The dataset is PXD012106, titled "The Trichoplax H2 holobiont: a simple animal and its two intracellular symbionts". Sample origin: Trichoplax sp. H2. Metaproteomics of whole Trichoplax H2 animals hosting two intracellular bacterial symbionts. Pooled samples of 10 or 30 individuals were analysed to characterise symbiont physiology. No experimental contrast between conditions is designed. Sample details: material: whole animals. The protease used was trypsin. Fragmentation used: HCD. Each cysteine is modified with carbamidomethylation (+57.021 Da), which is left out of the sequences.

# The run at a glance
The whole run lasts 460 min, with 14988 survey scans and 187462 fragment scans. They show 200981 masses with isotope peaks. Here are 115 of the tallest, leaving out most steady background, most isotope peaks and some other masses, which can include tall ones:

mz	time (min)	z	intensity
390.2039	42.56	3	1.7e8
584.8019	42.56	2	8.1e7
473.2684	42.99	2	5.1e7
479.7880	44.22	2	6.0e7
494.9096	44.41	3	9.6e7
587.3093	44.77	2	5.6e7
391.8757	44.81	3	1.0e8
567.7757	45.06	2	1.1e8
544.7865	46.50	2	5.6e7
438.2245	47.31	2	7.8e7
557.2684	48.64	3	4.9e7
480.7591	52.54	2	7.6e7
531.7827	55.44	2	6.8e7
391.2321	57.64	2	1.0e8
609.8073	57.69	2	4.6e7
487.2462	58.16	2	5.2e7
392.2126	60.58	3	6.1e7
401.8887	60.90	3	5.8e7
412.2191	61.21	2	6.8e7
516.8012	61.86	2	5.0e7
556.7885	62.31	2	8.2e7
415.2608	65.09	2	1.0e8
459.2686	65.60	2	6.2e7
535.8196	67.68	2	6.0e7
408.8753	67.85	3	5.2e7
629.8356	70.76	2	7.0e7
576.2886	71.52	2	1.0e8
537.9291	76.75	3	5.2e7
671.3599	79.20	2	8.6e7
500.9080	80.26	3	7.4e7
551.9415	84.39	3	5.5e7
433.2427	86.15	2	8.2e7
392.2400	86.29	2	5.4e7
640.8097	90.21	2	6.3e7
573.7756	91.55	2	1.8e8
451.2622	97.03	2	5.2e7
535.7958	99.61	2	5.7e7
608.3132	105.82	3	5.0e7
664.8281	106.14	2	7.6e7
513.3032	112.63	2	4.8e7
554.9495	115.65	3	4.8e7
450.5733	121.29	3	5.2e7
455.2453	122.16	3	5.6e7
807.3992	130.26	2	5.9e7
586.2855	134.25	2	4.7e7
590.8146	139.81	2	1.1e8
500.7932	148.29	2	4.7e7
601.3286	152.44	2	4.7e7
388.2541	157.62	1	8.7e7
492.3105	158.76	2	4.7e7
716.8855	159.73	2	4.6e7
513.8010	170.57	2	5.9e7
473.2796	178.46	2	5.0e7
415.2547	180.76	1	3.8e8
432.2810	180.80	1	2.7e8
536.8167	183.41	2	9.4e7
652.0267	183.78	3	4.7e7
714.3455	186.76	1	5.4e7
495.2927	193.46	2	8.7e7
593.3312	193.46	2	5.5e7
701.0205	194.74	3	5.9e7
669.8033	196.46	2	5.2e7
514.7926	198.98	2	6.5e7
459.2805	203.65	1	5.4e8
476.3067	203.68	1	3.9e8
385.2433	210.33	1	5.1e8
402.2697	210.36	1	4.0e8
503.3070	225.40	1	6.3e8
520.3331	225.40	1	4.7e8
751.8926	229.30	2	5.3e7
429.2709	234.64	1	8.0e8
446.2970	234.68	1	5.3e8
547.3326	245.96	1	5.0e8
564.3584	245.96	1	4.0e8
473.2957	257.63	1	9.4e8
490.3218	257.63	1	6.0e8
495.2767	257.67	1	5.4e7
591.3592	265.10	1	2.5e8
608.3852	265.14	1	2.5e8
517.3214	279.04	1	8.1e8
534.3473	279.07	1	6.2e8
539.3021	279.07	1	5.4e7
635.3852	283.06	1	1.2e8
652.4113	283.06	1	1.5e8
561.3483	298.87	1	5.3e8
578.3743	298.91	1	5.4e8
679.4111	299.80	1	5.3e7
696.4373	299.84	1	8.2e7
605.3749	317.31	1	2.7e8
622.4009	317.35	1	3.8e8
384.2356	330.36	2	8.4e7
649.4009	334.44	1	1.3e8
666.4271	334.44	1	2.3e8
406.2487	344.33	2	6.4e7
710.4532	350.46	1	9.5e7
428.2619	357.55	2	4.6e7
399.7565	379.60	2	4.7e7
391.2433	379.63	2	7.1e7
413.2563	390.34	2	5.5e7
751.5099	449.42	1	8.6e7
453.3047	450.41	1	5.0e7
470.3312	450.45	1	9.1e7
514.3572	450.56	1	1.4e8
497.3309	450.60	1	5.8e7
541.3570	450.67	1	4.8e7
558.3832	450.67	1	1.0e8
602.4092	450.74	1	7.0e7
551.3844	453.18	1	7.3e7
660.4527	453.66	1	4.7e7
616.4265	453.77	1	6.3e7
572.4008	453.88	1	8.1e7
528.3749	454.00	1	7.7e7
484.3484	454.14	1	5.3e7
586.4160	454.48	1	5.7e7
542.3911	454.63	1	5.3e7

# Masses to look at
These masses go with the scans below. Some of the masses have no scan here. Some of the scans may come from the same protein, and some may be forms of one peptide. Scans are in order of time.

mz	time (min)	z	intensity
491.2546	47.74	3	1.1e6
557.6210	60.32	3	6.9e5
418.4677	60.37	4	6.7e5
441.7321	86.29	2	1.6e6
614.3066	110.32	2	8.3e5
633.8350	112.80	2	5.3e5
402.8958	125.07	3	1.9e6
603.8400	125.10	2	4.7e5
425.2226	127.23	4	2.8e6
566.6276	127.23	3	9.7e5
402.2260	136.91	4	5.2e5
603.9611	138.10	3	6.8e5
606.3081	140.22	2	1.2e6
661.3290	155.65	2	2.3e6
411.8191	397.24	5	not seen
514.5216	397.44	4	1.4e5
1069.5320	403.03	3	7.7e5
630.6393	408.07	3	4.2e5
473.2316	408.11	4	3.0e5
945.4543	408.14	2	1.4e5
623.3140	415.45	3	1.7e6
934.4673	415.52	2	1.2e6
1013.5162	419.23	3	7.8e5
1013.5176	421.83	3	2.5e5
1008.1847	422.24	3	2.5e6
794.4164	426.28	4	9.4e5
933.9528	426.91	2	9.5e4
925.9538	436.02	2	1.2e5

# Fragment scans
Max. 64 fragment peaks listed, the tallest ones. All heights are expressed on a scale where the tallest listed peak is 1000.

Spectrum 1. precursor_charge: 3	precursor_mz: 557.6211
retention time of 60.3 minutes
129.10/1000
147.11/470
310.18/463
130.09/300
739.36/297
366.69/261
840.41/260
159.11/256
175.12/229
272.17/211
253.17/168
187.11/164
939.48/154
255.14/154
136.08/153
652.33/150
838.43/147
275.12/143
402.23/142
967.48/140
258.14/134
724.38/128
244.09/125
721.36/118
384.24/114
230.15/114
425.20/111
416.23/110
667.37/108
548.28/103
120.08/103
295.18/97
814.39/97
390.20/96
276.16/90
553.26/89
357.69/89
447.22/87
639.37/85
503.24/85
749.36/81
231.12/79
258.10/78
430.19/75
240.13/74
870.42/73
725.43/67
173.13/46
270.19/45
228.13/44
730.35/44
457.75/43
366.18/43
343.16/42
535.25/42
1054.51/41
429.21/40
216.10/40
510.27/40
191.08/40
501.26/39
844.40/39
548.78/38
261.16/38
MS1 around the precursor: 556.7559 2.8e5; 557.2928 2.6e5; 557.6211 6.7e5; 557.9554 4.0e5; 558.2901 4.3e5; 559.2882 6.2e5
Peptide: TKHHLDVTSVQDYK
Confidence: 99%
Could also be: n/a
Fragment ions: 147.11 is y1, 310.18 is y2, 425.20 is y3, 553.26 is y4, 652.33 is y5, 739.36 is y6, 840.41 is y7, 939.48 is y8, 1054.51 is y9, 721.36 is y12²⁺, 230.15 is b2, 366.69 is b6²⁺, 416.23 is b7²⁺, 510.27 is b9²⁺, 129.10 is y1-H2O, 130.09 is y1-NH3, 535.25 is y4-H2O, 357.69 is b6-H2O²⁺, 457.75 is b8-H2O²⁺, 501.26 is b9-H2O²⁺, 343.16 is VQD internal, 366.18 is HLD internal, 430.19 is SVQD internal, 503.24 is HHLD internal, 136.08 is Y immonium
Likely interfering peptide: IRNPWGNEK, 2+, precursor 557.29. Ions: 270.19 is b2, 276.16 is y2, 384.24 is b3, 390.20 is y3, 447.22 is y4, 667.37 is b5, 724.38 is b6, 730.35 is y6, 838.43 is b7, 967.48 is b8

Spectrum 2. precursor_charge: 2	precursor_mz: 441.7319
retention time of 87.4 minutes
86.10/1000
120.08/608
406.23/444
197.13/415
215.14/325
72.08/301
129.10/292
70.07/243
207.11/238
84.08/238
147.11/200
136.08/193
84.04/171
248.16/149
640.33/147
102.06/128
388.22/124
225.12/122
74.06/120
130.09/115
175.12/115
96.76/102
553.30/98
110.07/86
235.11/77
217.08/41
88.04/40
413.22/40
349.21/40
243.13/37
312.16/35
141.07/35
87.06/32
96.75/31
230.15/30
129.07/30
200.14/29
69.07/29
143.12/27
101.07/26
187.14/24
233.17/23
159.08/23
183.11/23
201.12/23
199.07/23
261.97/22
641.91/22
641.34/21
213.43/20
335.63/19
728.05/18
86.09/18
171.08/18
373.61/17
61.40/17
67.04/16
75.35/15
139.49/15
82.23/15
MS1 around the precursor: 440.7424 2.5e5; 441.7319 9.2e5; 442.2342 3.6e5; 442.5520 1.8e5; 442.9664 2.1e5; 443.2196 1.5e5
Peptide: ELSFGTTK
Confidence: 99%
Could also be: n/a
Fragment ions: 147.11 is y1, 248.16 is y2, 349.21 is y3, 406.23 is y4, 553.30 is y5, 640.33 is y6, 243.13 is b2, 129.10 is y1-H2O, 130.09 is y1-NH3, 230.15 is y2-H2O, 388.22 is y4-H2O, 225.12 is b2-H2O, 312.16 is b3-H2O, 102.06 is a1, 215.14 is a2, 141.07 is GT-H2O internal, 159.08 is GT internal, 183.11 is LS-H2O internal, 201.12 is LS internal, 207.11 is SF-CO internal, 235.11 is SF internal, 74.06 is T immonium, 84.04 is E-H2O immonium, 84.08 is K-NH3 immonium, 86.10 is L/I immonium, 120.08 is F immonium

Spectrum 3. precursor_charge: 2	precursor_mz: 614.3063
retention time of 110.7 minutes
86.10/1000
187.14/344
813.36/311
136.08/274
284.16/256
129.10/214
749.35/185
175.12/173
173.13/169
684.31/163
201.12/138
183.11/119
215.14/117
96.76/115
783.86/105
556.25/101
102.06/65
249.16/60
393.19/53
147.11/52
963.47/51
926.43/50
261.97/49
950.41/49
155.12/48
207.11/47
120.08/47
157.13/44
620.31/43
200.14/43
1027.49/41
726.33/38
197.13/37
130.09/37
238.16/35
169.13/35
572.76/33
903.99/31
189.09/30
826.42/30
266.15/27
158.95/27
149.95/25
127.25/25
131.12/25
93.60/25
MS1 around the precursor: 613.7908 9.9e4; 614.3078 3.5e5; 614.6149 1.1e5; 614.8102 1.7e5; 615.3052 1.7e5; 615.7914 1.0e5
Peptide: ISTIEQYAM[+15.9949]R
Confidence: 99%
Could also be: n/a
Fragment ions: 175.12 is y1, 393.19 is y3, 556.25 is y4, 684.31 is y5, 813.36 is y6, 926.43 is y7, 1027.49 is y8, 201.12 is b2, 620.31 is y5-CH4SO, 749.35 is y6-CH4SO, 183.11 is b2-H2O, 284.16 is b3-H2O, 173.13 is a2, 187.14 is TI-CO internal, 189.09 is ST internal, 197.13 is TI-H2O internal, 215.14 is TI internal, 86.10 is L/I immonium, 102.06 is E immonium, 136.08 is Y immonium

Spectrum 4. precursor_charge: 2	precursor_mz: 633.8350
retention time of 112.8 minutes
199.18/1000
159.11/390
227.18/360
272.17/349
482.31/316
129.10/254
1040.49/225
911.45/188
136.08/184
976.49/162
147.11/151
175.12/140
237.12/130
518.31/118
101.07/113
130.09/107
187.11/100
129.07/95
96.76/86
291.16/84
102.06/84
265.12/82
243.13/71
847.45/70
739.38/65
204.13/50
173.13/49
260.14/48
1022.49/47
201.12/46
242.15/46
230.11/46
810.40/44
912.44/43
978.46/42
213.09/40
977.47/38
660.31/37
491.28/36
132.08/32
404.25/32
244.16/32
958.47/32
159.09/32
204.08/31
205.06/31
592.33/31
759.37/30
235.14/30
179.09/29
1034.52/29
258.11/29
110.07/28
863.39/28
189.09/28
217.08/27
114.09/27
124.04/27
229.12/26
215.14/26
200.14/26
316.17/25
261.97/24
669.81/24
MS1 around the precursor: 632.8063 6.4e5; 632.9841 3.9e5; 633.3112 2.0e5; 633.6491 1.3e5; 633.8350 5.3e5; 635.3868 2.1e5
Peptide: LIETAM[+15.9949]TSLGSK
Confidence: 98%
Could also be: n/a
Fragment ions: 147.11 is y1, 291.16 is y3, 404.25 is y4, 491.28 is y5, 592.33 is y6, 810.40 is y8, 911.45 is y9, 1040.49 is y10, 227.18 is b2, 976.49 is b9, 129.10 is y1-H2O, 130.09 is y1-NH3, 847.45 is y9-CH4SO, 1022.49 is y10-H2O, 199.18 is a2, 173.13 is SL-CO internal, 189.09 is TS internal, 201.12 is SL internal, 215.14 is IE-CO internal, 243.13 is IE internal, 102.06 is E immonium

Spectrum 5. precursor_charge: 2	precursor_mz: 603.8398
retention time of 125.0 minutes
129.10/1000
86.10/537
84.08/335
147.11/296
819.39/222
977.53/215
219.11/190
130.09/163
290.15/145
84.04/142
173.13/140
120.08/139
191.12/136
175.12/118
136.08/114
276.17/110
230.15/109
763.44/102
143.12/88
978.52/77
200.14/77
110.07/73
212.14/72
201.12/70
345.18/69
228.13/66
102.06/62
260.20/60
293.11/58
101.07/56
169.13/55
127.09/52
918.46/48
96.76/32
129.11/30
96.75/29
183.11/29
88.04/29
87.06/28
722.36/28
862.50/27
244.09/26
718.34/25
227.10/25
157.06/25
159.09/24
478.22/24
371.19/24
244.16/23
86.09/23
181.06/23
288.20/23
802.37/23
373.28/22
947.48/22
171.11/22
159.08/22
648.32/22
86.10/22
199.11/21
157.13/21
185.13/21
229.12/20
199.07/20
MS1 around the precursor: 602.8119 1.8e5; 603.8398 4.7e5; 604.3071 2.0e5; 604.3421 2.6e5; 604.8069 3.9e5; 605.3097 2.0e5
Peptide: TKDVNFELIK
Confidence: 99%
Could also be: n/a
Fragment ions: 147.11 is y1, 260.20 is y2, 373.28 is y3, 763.44 is y6, 862.50 is y7, 977.53 is y8, 230.15 is b2, 345.18 is b3, 947.48 is b8, 129.10 is y1-H2O, 130.09 is y1-NH3, 212.14 is b2-H2O, 84.04 is E-H2O immonium, 84.08 is K-NH3 immonium, 86.10 is L/I immonium, 87.06 is N immonium, 88.04 is D immonium, 102.06 is E immonium, 120.08 is F immonium

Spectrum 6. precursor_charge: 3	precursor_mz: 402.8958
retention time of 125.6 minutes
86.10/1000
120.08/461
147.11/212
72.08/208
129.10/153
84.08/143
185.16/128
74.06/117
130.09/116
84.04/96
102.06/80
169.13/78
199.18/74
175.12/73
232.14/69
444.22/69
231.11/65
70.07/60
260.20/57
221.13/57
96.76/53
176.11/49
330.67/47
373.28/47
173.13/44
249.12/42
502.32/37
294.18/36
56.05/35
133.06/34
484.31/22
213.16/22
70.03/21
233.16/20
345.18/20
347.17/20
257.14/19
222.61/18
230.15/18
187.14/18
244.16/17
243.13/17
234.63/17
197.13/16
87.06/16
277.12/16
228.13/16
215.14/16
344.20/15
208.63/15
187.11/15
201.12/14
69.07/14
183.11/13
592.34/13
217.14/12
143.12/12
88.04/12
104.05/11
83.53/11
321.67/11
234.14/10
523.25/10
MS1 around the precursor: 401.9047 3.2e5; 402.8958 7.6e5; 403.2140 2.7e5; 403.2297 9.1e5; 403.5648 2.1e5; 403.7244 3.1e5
The same neutral mass as scan 5, at another charge. Shared peaks include scan 5's b2, b3, y1, y2 and y3.
Peptide: TKDVNFELIK
Confidence: 95%
Could also be: n/a
Fragment ions: 147.11 is y1, 74.06 is y1²⁺, 260.20 is y2, 373.28 is y3, 187.14 is y3²⁺, 502.32 is y4, 230.15 is b2, 345.18 is b3, 129.10 is y1-H2O, 130.09 is y1-NH3, 484.31 is y4-H2O, 215.14 is EL-CO internal, 243.13 is EL internal, 249.12 is FE-CO internal, 277.12 is FE internal, 72.08 is V immonium, 84.04 is E-H2O immonium, 84.08 is K-NH3 immonium, 86.10 is L/I immonium, 87.06 is N immonium, 88.04 is D immonium, 102.06 is E immonium, 120.08 is F immonium

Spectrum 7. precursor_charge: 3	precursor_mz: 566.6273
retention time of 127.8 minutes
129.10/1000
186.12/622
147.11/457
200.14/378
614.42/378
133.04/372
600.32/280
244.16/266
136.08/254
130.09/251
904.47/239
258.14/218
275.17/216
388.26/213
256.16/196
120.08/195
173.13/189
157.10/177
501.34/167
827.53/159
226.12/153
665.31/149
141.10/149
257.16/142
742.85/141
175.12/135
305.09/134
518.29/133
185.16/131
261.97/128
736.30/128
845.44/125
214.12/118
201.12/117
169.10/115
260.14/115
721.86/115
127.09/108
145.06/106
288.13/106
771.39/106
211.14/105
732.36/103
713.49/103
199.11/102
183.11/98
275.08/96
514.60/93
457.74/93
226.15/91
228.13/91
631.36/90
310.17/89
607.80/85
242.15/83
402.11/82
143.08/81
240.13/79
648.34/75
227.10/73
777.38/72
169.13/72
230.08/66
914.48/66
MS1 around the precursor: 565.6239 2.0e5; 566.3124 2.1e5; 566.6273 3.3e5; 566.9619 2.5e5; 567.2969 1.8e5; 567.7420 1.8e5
Peptide: GVVIDKDFSHPQMPK
Confidence: 99%
Could also be: n/a
Fragment ions: 147.11 is y1, 244.16 is y2, 600.32 is y5, 607.80 is y10²⁺, 665.31 is y11²⁺, 721.86 is y12²⁺, 771.39 is y13²⁺, 514.60 is y13³⁺, 157.10 is b2, 256.16 is b3, 130.09 is y1-NH3, 226.15 is y2-H2O, 129.10 is a2, 120.08 is F immonium

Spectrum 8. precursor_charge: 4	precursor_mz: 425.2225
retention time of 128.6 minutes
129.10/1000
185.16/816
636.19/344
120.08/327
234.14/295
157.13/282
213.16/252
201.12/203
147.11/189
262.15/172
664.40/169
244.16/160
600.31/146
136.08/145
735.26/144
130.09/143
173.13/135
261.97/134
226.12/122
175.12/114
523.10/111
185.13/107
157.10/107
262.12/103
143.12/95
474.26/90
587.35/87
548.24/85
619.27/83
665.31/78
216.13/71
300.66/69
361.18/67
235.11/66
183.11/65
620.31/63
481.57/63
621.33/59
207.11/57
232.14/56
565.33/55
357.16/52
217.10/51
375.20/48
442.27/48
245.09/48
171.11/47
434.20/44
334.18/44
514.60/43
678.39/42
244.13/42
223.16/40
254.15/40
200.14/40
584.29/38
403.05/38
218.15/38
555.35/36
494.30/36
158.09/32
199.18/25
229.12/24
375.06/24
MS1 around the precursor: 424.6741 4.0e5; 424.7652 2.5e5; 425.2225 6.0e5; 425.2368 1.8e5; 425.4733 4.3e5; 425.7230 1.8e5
The same neutral mass as scan 7, at another charge. The peaks in common include that scan's b2, y1, y2, y5, y11²⁺ and y13³⁺.
Peptide: GVVIDKDFSHPQMPK
Confidence: 99%
Could also be: n/a
Fragment ions: 147.11 is y1, 244.16 is y2, 375.20 is y3, 600.31 is y5, 300.66 is y5²⁺, 665.31 is y11²⁺, 481.57 is y12³⁺, 514.60 is y13³⁺, 157.10 is b2, 130.09 is y1-NH3, 129.10 is a2, 357.16 is PQM internal, 120.08 is F immonium

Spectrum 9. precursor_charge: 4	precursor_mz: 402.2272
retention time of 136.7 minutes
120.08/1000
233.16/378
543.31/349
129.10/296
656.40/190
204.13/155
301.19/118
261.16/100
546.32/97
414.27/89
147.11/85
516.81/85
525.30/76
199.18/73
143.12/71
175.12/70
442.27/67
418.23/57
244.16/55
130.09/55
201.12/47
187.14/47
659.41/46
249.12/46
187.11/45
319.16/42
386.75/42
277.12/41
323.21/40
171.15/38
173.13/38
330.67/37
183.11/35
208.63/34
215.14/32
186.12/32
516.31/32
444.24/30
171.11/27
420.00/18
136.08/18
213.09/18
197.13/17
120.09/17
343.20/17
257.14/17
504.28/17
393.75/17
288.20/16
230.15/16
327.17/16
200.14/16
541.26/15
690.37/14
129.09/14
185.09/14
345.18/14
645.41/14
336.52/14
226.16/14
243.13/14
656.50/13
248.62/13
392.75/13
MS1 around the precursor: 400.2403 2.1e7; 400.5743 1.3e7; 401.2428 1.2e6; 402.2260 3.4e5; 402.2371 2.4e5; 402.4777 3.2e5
Compared with scan 6, the neutral mass is about 399.21 Da heavier. Shared peaks include scan 6's b2, b3 and y1. Moved by the same mass, divided by the ion's charge: scan 6's y2 to 659.41 (y6 here), y3²⁺ to 386.75 (y7²⁺ here).
Peptide: TKDVNFELIKVDGK
Confidence: 99%
Could also be: n/a
Fragment ions: 147.11 is y1, 204.13 is y2, 319.16 is y3, 418.23 is y4, 546.32 is y5, 659.41 is y6, 386.75 is y7²⁺, 301.19 is y8³⁺, 230.15 is b2, 345.18 is b3, 444.24 is b4, 129.10 is y1-H2O, 130.09 is y1-NH3, 186.12 is y2-H2O, 187.11 is y2-NH3, 442.27 is y8-H2O²⁺, 327.17 is b3-H2O, 541.26 is b5-NH3, 215.14 is EL-CO internal, 243.13 is EL internal, 249.12 is FE-CO internal, 277.12 is FE internal, 343.20 is KDV internal, 120.08 is F immonium

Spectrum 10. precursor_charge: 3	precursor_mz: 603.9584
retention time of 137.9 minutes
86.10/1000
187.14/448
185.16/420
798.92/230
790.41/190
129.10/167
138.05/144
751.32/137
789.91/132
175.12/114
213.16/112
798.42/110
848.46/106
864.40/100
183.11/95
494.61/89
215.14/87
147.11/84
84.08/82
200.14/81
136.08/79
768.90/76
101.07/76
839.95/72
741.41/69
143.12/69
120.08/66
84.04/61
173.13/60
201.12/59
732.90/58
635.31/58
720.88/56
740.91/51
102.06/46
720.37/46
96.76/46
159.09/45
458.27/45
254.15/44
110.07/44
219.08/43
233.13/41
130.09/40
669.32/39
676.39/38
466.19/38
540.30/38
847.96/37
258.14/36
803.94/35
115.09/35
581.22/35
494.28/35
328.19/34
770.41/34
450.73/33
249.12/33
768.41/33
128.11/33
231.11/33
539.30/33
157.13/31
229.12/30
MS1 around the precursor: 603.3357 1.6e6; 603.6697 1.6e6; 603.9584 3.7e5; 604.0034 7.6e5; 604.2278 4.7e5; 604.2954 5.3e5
Peptide: QVSEKNPYLGIDCMR
Confidence: 90%
Could also be: n/a
Fragment ions: 175.12 is y1, 466.19 is y3, 581.22 is y4, 751.32 is y6, 864.40 is y7, 669.32 is b6-NH3, 101.07 is a1, 200.14 is a2, 84.04 is E-H2O immonium, 84.08 is K-NH3 immonium, 86.10 is L/I immonium, 102.06 is E immonium, 136.08 is Y immonium

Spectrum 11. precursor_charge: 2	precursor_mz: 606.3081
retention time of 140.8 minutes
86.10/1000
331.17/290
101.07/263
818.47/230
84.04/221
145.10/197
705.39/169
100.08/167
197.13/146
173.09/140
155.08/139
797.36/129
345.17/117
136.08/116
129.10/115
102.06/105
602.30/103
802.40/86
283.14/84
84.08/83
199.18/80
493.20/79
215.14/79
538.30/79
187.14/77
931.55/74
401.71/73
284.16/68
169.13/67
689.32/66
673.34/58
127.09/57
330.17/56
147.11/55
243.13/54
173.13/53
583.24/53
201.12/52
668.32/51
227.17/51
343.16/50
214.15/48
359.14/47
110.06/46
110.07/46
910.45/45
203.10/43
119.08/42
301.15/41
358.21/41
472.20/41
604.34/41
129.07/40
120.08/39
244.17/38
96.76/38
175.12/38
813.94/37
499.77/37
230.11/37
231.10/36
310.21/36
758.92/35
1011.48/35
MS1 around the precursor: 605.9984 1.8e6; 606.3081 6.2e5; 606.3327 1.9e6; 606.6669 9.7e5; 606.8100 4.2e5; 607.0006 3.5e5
Against scan 3, the neutral mass is about 16.00 Da lighter. Recurring here: scan 3's b2 and y1. Shifted by that mass: scan 3's y5 to 668.32, y6 to 797.36, y7 to 910.45, y8 to 1011.48.
Peptide: ISTIEQYAMR
Confidence: 99%
Could also be: n/a
Fragment ions: 175.12 is y1, 668.32 is y5, 797.36 is y6, 910.45 is y7, 1011.48 is y8, 201.12 is b2, 284.16 is b3-H2O, 173.13 is a2, 84.04 is E-H2O immonium, 86.10 is L/I immonium, 101.07 is Q immonium, 102.06 is E immonium, 136.08 is Y immonium
Likely interfering peptide: ATQLENDLILTTNNKK, 3+, precursor 606.00. Ions: 147.11 is y1, 173.09 is b2, 301.15 is b3, 604.34 is y5, 705.39 is y6, 818.47 is y7, 931.55 is y8

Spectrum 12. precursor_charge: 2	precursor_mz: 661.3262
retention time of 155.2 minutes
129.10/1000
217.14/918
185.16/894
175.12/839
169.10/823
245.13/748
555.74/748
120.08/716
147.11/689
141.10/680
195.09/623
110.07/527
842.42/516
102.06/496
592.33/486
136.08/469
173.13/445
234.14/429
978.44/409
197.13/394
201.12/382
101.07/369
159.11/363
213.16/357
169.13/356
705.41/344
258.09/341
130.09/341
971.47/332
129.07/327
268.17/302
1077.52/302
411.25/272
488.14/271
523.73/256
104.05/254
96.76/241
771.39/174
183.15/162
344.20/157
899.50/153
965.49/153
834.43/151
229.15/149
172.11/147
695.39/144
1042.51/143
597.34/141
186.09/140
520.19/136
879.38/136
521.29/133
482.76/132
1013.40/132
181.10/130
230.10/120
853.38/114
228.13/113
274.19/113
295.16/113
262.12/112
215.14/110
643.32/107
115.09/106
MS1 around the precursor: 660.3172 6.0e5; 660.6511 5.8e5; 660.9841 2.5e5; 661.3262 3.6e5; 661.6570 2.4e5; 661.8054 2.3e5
Peptide: MLVVEECLNSK
Confidence: 98%
Could also be: n/a
Fragment ions: 147.11 is y1, 234.14 is y2, 879.38 is y7, 1077.52 is y9, 245.13 is b2, 344.20 is b3, 129.10 is y1-H2O, 130.09 is y1-NH3, 217.14 is a2, 102.06 is E immonium, 104.05 is M immonium

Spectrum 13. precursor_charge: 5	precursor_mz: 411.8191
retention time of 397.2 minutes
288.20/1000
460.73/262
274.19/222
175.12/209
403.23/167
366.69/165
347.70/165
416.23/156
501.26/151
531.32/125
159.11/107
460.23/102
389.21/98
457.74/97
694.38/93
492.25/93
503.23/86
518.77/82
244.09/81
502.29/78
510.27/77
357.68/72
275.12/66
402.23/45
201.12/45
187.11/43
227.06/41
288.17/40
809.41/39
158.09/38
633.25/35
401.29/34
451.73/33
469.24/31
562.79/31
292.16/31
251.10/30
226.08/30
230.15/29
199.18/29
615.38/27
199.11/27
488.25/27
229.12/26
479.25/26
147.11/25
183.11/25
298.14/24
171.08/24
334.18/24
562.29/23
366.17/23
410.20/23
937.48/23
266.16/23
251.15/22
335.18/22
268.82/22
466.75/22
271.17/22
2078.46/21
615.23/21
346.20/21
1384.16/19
Relative to scan 1, this peptide measures about 384.22 Da heavier. The peaks in common include scan 1's b2, b6²⁺, b7²⁺ and b9²⁺. Shifted by that mass: scan 1's y1 to 531.32 (y4 here), y2 to 694.38 (y5 here), y3 to 809.41 (y6 here), y4 to 937.48 (y7 here).
Peptide: TKHHLDVTSVQDYKDLR
Confidence: 99%
Could also be: n/a
Fragment ions: 175.12 is y1, 288.20 is y2, 403.23 is y3, 531.32 is y4, 266.16 is y4²⁺, 694.38 is y5, 347.70 is y5²⁺, 809.41 is y6, 937.48 is y7, 469.24 is y7²⁺, 518.77 is y8²⁺, 562.29 is y9²⁺, 230.15 is b2, 366.69 is b6²⁺, 416.23 is b7²⁺, 466.75 is b8²⁺, 510.27 is b9²⁺, 158.09 is y1-NH3, 271.17 is y2-NH3, 460.23 is y7-H2O²⁺, 460.73 is y7-NH3²⁺, 357.68 is b6-H2O²⁺, 457.74 is b8-H2O²⁺, 501.26 is b9-H2O²⁺, 159.11 is SV-CO internal, 183.11 is VT-H2O internal, 187.11 is SV internal, 201.12 is VT internal, 229.12 is LD internal, 244.09 is QD internal, 251.15 is HL internal, 275.12 is HH internal, 292.16 is YK internal, 366.17 is HLD internal, 503.23 is HHLD internal, 562.79 is y9²⁺ M+1

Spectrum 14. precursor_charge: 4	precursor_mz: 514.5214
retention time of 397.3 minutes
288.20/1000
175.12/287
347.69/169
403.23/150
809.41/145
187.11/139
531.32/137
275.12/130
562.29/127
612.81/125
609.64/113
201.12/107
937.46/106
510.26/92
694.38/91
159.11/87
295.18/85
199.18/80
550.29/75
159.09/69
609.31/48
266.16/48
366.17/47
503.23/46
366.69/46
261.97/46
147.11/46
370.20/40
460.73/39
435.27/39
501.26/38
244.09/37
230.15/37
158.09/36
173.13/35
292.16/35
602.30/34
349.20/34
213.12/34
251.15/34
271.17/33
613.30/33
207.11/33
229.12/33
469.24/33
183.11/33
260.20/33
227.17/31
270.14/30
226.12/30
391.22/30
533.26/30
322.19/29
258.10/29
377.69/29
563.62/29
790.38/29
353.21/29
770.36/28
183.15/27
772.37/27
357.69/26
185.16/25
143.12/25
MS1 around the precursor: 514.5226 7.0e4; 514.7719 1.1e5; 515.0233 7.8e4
Same neutral mass as scan 13, at another charge and at about the same time. The peaks in common include scan 13's y4, y4²⁺, y5, y5²⁺, y6, y7, y7²⁺ and y9²⁺.
Peptide: TKHHLDVTSVQDYKDLR
Confidence: 99%
Could also be: n/a
Fragment ions: 175.12 is y1, 288.20 is y2, 403.23 is y3, 531.32 is y4, 266.16 is y4²⁺, 694.38 is y5, 347.69 is y5²⁺, 809.41 is y6, 937.46 is y7, 469.24 is y7²⁺, 562.29 is y9²⁺, 612.81 is y10²⁺, 563.62 is y14³⁺, 609.31 is y15³⁺, 230.15 is b2, 366.69 is b6²⁺, 510.26 is b9²⁺, 158.09 is y1-NH3, 271.17 is y2-NH3, 460.73 is y7-NH3²⁺, 213.12 is b2-NH3, 349.20 is b3-H2O, 357.69 is b6-H2O²⁺, 501.26 is b9-H2O²⁺, 159.11 is SV-CO internal, 173.13 is VT-CO internal, 183.11 is VT-H2O internal, 187.11 is SV internal, 201.12 is VT internal, 229.12 is LD internal, 244.09 is QD internal, 251.15 is HL internal, 275.12 is HH internal, 292.16 is YK internal, 366.17 is HLD internal, 503.23 is HHLD internal

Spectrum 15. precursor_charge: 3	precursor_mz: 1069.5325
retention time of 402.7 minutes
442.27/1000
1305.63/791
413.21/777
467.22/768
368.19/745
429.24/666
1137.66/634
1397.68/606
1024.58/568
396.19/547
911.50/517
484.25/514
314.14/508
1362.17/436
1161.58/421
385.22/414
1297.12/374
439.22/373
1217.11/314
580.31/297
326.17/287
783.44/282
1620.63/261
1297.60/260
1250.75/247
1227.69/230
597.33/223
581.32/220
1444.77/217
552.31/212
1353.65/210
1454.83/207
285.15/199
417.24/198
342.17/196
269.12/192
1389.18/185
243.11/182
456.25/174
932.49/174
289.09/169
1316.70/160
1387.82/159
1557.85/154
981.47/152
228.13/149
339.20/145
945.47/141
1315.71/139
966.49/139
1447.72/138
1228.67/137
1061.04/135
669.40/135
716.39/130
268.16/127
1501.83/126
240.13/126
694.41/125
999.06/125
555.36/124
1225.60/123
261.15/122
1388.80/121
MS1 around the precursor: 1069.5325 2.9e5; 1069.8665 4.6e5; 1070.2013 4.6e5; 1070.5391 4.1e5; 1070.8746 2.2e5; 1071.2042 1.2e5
Peptide: AGANVAICQWGFDDEANHLLLQNNLPAVR
Confidence: 99%
Could also be: n/a
Fragment ions: 442.27 is y4, 555.36 is y5, 669.40 is y6, 783.44 is y7, 911.50 is y8, 456.25 is y8²⁺, 1024.58 is y9, 1137.66 is y10, 1250.75 is y11, 1387.82 is y12, 694.41 is y12²⁺, 1501.83 is y13, 966.49 is y17²⁺, 1161.58 is y20²⁺, 1225.60 is y21²⁺, 1305.63 is y22²⁺, 1362.17 is y23²⁺, 1397.68 is y24²⁺, 314.14 is b4, 413.21 is b5, 484.25 is b6, 597.33 is b7, 1217.11 is y21-NH3²⁺, 1297.12 is y22-NH3²⁺, 1353.65 is y23-NH3²⁺, 1389.18 is y24-NH3²⁺, 396.19 is b5-NH3, 467.22 is b6-NH3, 580.31 is b7-NH3, 385.22 is a5, 228.13 is NL internal, 243.11 is QN internal, 268.16 is PAV internal, 285.15 is ANV internal, 289.09 is CQ internal, 342.17 is NNL internal, 439.22 is NNLP internal

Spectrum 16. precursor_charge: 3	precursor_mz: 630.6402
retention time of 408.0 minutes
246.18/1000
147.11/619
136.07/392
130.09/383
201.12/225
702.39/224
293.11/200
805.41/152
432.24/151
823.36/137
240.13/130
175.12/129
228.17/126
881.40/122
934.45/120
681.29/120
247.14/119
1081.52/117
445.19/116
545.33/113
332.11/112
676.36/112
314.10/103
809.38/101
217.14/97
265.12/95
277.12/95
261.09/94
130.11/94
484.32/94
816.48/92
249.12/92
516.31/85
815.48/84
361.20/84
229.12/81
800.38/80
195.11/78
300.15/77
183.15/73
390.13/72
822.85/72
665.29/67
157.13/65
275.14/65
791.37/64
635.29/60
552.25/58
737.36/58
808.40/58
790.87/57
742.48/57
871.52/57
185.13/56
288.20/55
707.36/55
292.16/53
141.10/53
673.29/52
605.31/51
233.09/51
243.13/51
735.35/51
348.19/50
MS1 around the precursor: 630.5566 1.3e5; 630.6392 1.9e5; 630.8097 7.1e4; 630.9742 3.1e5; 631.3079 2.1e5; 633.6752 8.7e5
Peptide: KYEMEKFEEMIADVK
Confidence: 99%
Could also be: n/a
Fragment ions: 147.11 is y1, 246.18 is y2, 361.20 is y3, 432.24 is y4, 545.33 is y5, 676.36 is y6, 805.41 is y7, 934.45 is y8, 1081.52 is y9, 605.31 is y10²⁺, 735.35 is y12²⁺, 881.40 is y14²⁺, 292.16 is b2, 552.25 is b4, 681.29 is b5, 809.38 is b6, 673.29 is b10²⁺, 130.09 is y1-NH3, 228.17 is y2-H2O, 790.87 is y13-H2O²⁺, 275.14 is b2-NH3, 791.37 is b6-H2O, 157.13 is IA-CO internal, 185.13 is IA internal, 233.09 is EM-CO internal, 249.12 is FE-CO internal, 261.09 is EM internal, 265.12 is YE-CO internal, 277.12 is FE internal, 293.11 is YE internal, 300.15 is IAD internal, 390.13 is EME internal, 136.07 is Y immonium

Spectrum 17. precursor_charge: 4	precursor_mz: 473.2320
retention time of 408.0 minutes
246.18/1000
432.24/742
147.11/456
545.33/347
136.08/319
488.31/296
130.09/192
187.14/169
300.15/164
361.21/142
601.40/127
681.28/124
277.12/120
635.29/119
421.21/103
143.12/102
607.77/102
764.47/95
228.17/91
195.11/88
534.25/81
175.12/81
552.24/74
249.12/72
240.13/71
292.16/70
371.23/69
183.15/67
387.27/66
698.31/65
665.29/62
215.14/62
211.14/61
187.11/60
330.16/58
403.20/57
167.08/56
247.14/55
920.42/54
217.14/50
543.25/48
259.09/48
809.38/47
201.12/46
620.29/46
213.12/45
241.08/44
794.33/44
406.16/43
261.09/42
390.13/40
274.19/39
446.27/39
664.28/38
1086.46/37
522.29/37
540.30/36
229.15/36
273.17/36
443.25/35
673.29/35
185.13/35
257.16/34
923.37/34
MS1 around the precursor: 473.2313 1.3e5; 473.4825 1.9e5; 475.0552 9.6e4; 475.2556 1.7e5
The same neutral mass as scan 16, in a different charge state and at about the same time. Shared peaks include scan 16's b5, b6, b10²⁺, y1, y2, y3, y4 and y5.
Peptide: KYEMEKFEEMIADVK
Confidence: 99%
Could also be: n/a
Fragment ions: 147.11 is y1, 246.18 is y2, 361.21 is y3, 432.24 is y4, 545.33 is y5, 273.17 is y5²⁺, 292.16 is b2, 421.21 is b3, 552.24 is b4, 681.28 is b5, 809.38 is b6, 543.25 is b8²⁺, 607.77 is b9²⁺, 673.29 is b10²⁺, 130.09 is y1-NH3, 228.17 is y2-H2O, 229.15 is y2-NH3, 403.20 is b3-H2O, 664.28 is b10-H2O²⁺, 185.13 is IA internal, 241.08 is EE-H2O internal, 249.12 is FE-CO internal, 259.09 is EE internal, 261.09 is EM internal, 277.12 is FE internal, 300.15 is IAD internal, 390.13 is EME internal, 406.16 is FEE internal, 136.08 is Y immonium

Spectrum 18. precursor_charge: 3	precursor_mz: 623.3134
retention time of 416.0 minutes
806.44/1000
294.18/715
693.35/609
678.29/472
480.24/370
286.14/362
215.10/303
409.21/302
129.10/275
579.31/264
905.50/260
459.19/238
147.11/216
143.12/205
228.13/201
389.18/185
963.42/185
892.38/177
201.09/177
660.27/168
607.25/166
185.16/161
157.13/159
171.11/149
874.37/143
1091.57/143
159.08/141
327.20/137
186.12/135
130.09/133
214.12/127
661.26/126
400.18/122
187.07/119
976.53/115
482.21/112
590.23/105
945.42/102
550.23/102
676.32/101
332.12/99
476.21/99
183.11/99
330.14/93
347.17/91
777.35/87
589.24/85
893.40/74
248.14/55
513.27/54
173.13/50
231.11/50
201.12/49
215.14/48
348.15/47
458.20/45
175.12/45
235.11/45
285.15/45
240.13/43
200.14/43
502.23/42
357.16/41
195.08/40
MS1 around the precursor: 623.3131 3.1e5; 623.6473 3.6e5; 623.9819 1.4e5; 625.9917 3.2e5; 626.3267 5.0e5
Peptide: QFAEMAVDAVLNVADFK
Confidence: 99%
Could also be: n/a
Fragment ions: 147.11 is y1, 294.18 is y2, 409.21 is y3, 480.24 is y4, 579.31 is y5, 693.35 is y6, 806.44 is y7, 905.50 is y8, 976.53 is y9, 1091.57 is y10, 347.17 is b3, 476.21 is b4, 607.25 is b5, 678.29 is b6, 777.35 is b7, 892.38 is b8, 963.42 is b9, 129.10 is y1-H2O, 130.09 is y1-NH3, 676.32 is y6-NH3, 330.14 is b3-NH3, 458.20 is b4-H2O, 459.19 is b4-NH3, 589.24 is b5-H2O, 590.23 is b5-NH3, 660.27 is b6-H2O, 661.26 is b6-NH3, 874.37 is b8-H2O, 945.42 is b9-H2O, 248.14 is a2, 143.12 is AV-CO internal, 159.08 is DA-CO internal, 171.11 is AV internal, 186.12 is NV-CO internal, 187.07 is DA internal, 200.14 is LN-CO internal, 201.09 is AE internal, 214.12 is NV internal, 215.10 is VD internal, 228.13 is LN internal, 285.15 is NVA internal, 286.14 is AVD internal, 327.20 is VLN internal, 332.12 is AEM internal, 348.15 is FAE internal, 400.18 is NVAD internal

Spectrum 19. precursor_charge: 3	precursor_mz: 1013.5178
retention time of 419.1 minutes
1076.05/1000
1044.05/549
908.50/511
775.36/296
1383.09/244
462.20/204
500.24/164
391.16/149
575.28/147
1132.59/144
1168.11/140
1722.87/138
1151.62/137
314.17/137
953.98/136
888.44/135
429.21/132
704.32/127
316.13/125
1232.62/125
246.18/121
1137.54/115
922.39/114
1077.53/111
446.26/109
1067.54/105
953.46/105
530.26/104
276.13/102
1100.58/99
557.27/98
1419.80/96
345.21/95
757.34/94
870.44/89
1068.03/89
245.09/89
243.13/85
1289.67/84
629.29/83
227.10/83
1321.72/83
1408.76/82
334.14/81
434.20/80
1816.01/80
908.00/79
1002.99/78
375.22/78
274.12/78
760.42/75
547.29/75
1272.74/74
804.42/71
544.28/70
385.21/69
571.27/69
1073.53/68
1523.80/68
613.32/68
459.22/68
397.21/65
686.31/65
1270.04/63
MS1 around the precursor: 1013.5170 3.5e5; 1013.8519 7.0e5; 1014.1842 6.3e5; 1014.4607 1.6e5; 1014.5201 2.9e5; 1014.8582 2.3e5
Peptide: GFADALEAIPM[+15.9949]ALAENSGLHPIMNLAEVK
Confidence: 99%
Could also be: n/a
Fragment ions: 246.18 is y2, 375.22 is y3, 446.26 is y4, 804.42 is y7, 1151.62 is y10, 1321.72 is y12, 1408.76 is y13, 1722.87 is y16, 1076.05 is y20²⁺, 1132.59 is y21²⁺, 1168.11 is y22²⁺, 1232.62 is y23²⁺, 276.13 is b3, 391.16 is b4, 462.20 is b5, 575.28 is b6, 704.32 is b7, 775.36 is b8, 888.44 is b9, 1044.05 is y20-CH4SO²⁺, 1067.54 is y20-NH3²⁺, 1100.58 is y21-CH4SO²⁺, 557.27 is b6-H2O, 686.31 is b7-H2O, 757.34 is b8-H2O, 870.44 is b9-H2O, 434.20 is a5, 547.29 is a6, 243.13 is LE internal, 245.09 is PM[+15.9949] internal, 314.17 is ALE internal, 316.13 is PM[+15.9949]A internal, 334.14 is FAD internal, 385.21 is ALEA internal, 429.21 is AIPM[+15.9949] internal, 629.29 is PM[+15.9949]ALAE internal

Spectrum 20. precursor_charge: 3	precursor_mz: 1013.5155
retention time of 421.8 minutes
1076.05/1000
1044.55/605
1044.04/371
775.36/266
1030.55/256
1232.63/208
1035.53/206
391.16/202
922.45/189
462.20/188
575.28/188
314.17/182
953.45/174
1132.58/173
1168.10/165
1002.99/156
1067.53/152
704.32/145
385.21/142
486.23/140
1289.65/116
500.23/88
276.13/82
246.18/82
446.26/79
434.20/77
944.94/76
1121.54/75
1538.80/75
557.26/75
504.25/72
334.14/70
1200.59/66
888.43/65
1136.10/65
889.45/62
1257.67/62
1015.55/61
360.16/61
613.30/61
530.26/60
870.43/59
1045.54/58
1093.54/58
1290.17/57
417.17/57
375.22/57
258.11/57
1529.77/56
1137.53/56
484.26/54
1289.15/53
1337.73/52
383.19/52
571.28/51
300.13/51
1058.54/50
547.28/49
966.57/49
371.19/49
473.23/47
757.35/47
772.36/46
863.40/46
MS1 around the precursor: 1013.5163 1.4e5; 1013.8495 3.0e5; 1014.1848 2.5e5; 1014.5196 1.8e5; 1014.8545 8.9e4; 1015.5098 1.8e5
The same precursor as scan 19, but 3 min later. A modification may sit on another residue here, which would move the fragments between the two sites. Recurring here: that scan's b9, y2, y3, y4, y20²⁺, y21²⁺, y22²⁺ and y23²⁺.
Peptide: GFADALEAIPMALAENSGLHPIM[+15.9949]NLAEVK
Confidence: 90%
Could also be: n/a
Fragment ions: 246.18 is y2, 375.22 is y3, 446.26 is y4, 1030.55 is y9, 1337.73 is y12, 1538.80 is y14, 1076.05 is y20²⁺, 1132.58 is y21²⁺, 1168.10 is y22²⁺, 1232.63 is y23²⁺, 1289.15 is y24²⁺, 276.13 is b3, 391.16 is b4, 462.20 is b5, 575.28 is b6, 704.32 is b7, 775.36 is b8, 888.43 is b9, 1044.04 is y20-CH4SO²⁺, 1067.53 is y20-NH3²⁺, 1136.10 is y22-CH4SO²⁺, 557.26 is b6-H2O, 757.35 is b8-H2O, 870.43 is b9-H2O, 434.20 is a5, 258.11 is ADA internal, 314.17 is ALE internal, 334.14 is FAD internal, 371.19 is ADAL internal, 385.21 is ALEA internal, 484.26 is PMALA internal, 1044.55 is y20-CH4SO²⁺ M+1, 1289.65 is y24²⁺ M+1

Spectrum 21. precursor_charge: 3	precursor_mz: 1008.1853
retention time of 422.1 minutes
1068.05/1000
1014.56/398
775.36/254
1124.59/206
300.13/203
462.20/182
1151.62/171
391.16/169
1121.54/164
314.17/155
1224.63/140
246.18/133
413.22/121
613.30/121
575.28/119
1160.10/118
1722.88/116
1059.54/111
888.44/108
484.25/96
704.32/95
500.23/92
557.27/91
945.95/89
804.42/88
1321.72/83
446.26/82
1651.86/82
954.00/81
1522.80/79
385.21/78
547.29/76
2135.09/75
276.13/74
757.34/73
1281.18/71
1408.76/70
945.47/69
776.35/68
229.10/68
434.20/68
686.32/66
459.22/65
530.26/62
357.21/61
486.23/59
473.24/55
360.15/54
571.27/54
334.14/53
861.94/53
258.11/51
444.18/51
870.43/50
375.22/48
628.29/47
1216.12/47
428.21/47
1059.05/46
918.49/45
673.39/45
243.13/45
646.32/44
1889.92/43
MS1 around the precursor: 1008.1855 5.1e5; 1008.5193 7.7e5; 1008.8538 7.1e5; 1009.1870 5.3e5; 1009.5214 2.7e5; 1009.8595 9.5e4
Compared with scan 20, the neutral mass is about 15.99 Da lighter. Shared peaks include that scan's b5, b6, b7, b8, b9, y2, y3 and y4. Moved by the same mass, divided by the ion's charge: that scan's y9 to 1014.56, y12 to 1321.72, y14 to 1522.80, y20²⁺ to 1068.05, y21²⁺ to 1124.59.
Peptide: GFADALEAIPMALAENSGLHPIMNLAEVK
Confidence: 99%
Could also be: n/a
Fragment ions: 246.18 is y2, 375.22 is y3, 446.26 is y4, 673.39 is y6, 804.42 is y7, 1014.56 is y9, 1151.62 is y10, 1321.72 is y12, 1408.76 is y13, 1522.80 is y14, 1651.86 is y15, 1722.88 is y16, 861.94 is y16²⁺, 918.49 is y17²⁺, 954.00 is y18²⁺, 2135.09 is y20, 1068.05 is y20²⁺, 1124.59 is y21²⁺, 1160.10 is y22²⁺, 1224.63 is y23²⁺, 1281.18 is y24²⁺, 276.13 is b3, 391.16 is b4, 462.20 is b5, 575.28 is b6, 704.32 is b7, 775.36 is b8, 888.44 is b9, 357.21 is y3-H2O, 1059.05 is y20-H2O²⁺, 1059.54 is y20-NH3²⁺, 1216.12 is y23-NH3²⁺, 444.18 is b5-H2O, 557.27 is b6-H2O, 686.32 is b7-H2O, 757.34 is b8-H2O, 870.43 is b9-H2O, 434.20 is a5, 547.29 is a6, 229.10 is PM internal, 243.13 is LE internal, 258.11 is ADA internal, 300.13 is PMA internal, 314.17 is ALE internal, 334.14 is FAD internal, 385.21 is ALEA internal, 413.22 is AIPM internal, 428.21 is LAEN internal, 484.25 is PMALA internal, 613.30 is PMALAE internal

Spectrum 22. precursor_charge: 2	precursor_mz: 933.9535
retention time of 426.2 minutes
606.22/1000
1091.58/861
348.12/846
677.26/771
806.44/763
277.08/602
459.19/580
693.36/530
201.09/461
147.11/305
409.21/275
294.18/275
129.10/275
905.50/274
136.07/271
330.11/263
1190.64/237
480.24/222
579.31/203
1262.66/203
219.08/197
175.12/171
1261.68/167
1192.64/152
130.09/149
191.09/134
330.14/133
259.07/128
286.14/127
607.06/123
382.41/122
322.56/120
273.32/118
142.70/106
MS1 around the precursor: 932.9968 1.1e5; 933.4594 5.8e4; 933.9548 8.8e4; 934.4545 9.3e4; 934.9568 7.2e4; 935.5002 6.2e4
Compared with scan 18, this peptide measures about 1.03 Da lighter. Shared peaks include scan 18's y2, y3, y4, y5, y6, y7, y8 and y10. Shifted by that mass: scan 18's b5 to 606.22, b6 to 677.26.
Peptide: [-17.0265]-QFAEM[+15.9949]AVDAVLNVADFK
Confidence: 99%
Could also be: n/a
Fragment ions: 147.11 is y1, 294.18 is y2, 409.21 is y3, 480.24 is y4, 579.31 is y5, 693.36 is y6, 806.44 is y7, 905.50 is y8, 1091.58 is y10, 1190.64 is y11, 1261.68 is y12, 330.14 is b3, 459.19 is b4, 606.22 is b5, 677.26 is b6, 129.10 is y1-H2O, 130.09 is y1-NH3, 191.09 is M[+15.9949]A-CO internal, 201.09 is AE internal, 219.08 is M[+15.9949]A internal, 259.07 is EM[+15.9949]-H2O internal, 277.08 is EM[+15.9949] internal, 286.14 is AVD internal, 330.11 is AEM[+15.9949]-H2O internal, 348.12 is AEM[+15.9949] internal

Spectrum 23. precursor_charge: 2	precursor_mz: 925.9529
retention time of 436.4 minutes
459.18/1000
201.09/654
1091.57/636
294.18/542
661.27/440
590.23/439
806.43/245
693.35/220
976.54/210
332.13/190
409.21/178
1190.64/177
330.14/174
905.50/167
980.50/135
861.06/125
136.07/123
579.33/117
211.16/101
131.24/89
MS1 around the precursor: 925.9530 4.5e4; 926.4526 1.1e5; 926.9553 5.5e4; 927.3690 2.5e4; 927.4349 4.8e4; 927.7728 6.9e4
Against scan 22, this peptide measures about 16.00 Da lighter. Shared peaks include scan 22's b4, y2, y3, y6, y7, y8, y10 and y11. Shifted by that mass: scan 22's b5 to 590.23, b6 to 661.27.
Peptide: [-17.0265]-QFAEMAVDAVLNVADFK
Confidence: 99%
Could also be: n/a
Fragment ions: 294.18 is y2, 409.21 is y3, 693.35 is y6, 806.43 is y7, 905.50 is y8, 976.54 is y9, 1091.57 is y10, 1190.64 is y11, 330.14 is b3, 459.18 is b4, 590.23 is b5, 661.27 is b6, 201.09 is AE internal, 332.13 is AEM internal

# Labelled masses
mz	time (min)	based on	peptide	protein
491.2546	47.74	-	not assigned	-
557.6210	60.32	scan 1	TKHHLDVTSVQDYK	T-complex protein 1 subunit epsilon (B3RQ14)
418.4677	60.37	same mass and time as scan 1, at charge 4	TKHHLDVTSVQDYK	T-complex protein 1 subunit epsilon (B3RQ14)
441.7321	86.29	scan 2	ELSFGTTK	T-complex protein 1 subunit epsilon (B3RQ14)
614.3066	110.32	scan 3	ISTIEQYAM[+15.9949]R	T-complex protein 1 subunit epsilon (B3RQ14)
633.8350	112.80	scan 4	LIETAM[+15.9949]TSLGSK	T-complex protein 1 subunit epsilon (B3RQ14)
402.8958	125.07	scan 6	TKDVNFELIK	T-complex protein 1 subunit epsilon (B3RQ14)
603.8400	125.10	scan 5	TKDVNFELIK	T-complex protein 1 subunit epsilon (B3RQ14)
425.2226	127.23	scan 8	GVVIDKDFSHPQMPK	T-complex protein 1 subunit epsilon (B3RQ14)
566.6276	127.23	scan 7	GVVIDKDFSHPQMPK	T-complex protein 1 subunit epsilon (B3RQ14)
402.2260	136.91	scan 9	TKDVNFELIKVDGK	T-complex protein 1 subunit epsilon (B3RQ14)
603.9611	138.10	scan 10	QVSEKNPYLGIDCMR	T-complex protein 1 subunit epsilon (B3RQ14)
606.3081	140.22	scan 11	ISTIEQYAMR	T-complex protein 1 subunit epsilon (B3RQ14)
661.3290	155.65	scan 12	MLVVEECLNSK	T-complex protein 1 subunit epsilon (B3RQ14)
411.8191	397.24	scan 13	TKHHLDVTSVQDYKDLR	T-complex protein 1 subunit epsilon (B3RQ14)
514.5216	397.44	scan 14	TKHHLDVTSVQDYKDLR	T-complex protein 1 subunit epsilon (B3RQ14)
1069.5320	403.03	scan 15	AGANVAICQWGFDDEANHLLLQNNLPAVR	T-complex protein 1 subunit epsilon (B3RQ14)
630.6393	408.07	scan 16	KYEMEKFEEMIADVK	T-complex protein 1 subunit epsilon (B3RQ14)
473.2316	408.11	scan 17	KYEMEKFEEMIADVK	T-complex protein 1 subunit epsilon (B3RQ14)
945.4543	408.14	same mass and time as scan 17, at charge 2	KYEMEKFEEMIADVK	T-complex protein 1 subunit epsilon (B3RQ14)
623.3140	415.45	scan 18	QFAEMAVDAVLNVADFK	T-complex protein 1 subunit epsilon (B3RQ14)
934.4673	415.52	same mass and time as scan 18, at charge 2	QFAEMAVDAVLNVADFK	T-complex protein 1 subunit epsilon (B3RQ14)
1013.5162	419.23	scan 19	GFADALEAIPM[+15.9949]ALAENSGLHPIMNLAEVK	T-complex protein 1 subunit epsilon (B3RQ14)
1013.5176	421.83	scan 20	GFADALEAIPMALAENSGLHPIM[+15.9949]NLAEVK	T-complex protein 1 subunit epsilon (B3RQ14)
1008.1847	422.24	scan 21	GFADALEAIPMALAENSGLHPIMNLAEVK	T-complex protein 1 subunit epsilon (B3RQ14)
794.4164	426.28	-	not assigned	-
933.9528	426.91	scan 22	[-17.0265]-QFAEM[+15.9949]AVDAVLNVADFK	T-complex protein 1 subunit epsilon (B3RQ14)
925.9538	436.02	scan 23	[-17.0265]-QFAEMAVDAVLNVADFK	T-complex protein 1 subunit epsilon (B3RQ14)

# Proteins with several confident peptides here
- Scans 1, 2, 3, 4, 5, 6, 7, 8, 9, 10, 11, 12, 13, 14, 15, 16, 17, 18, 19, 20, 21, 22 and 23: 14 peptides of T-complex protein 1 subunit epsilon (TRIADDRAFT_37252, B3RQ14, Trichoplax adhaerens). These scans cover residues 166-177, 185-215, 228-242, 263-294, 296-324, 362-369, 372-382, 441-479 and 482-496 of its 542 residues.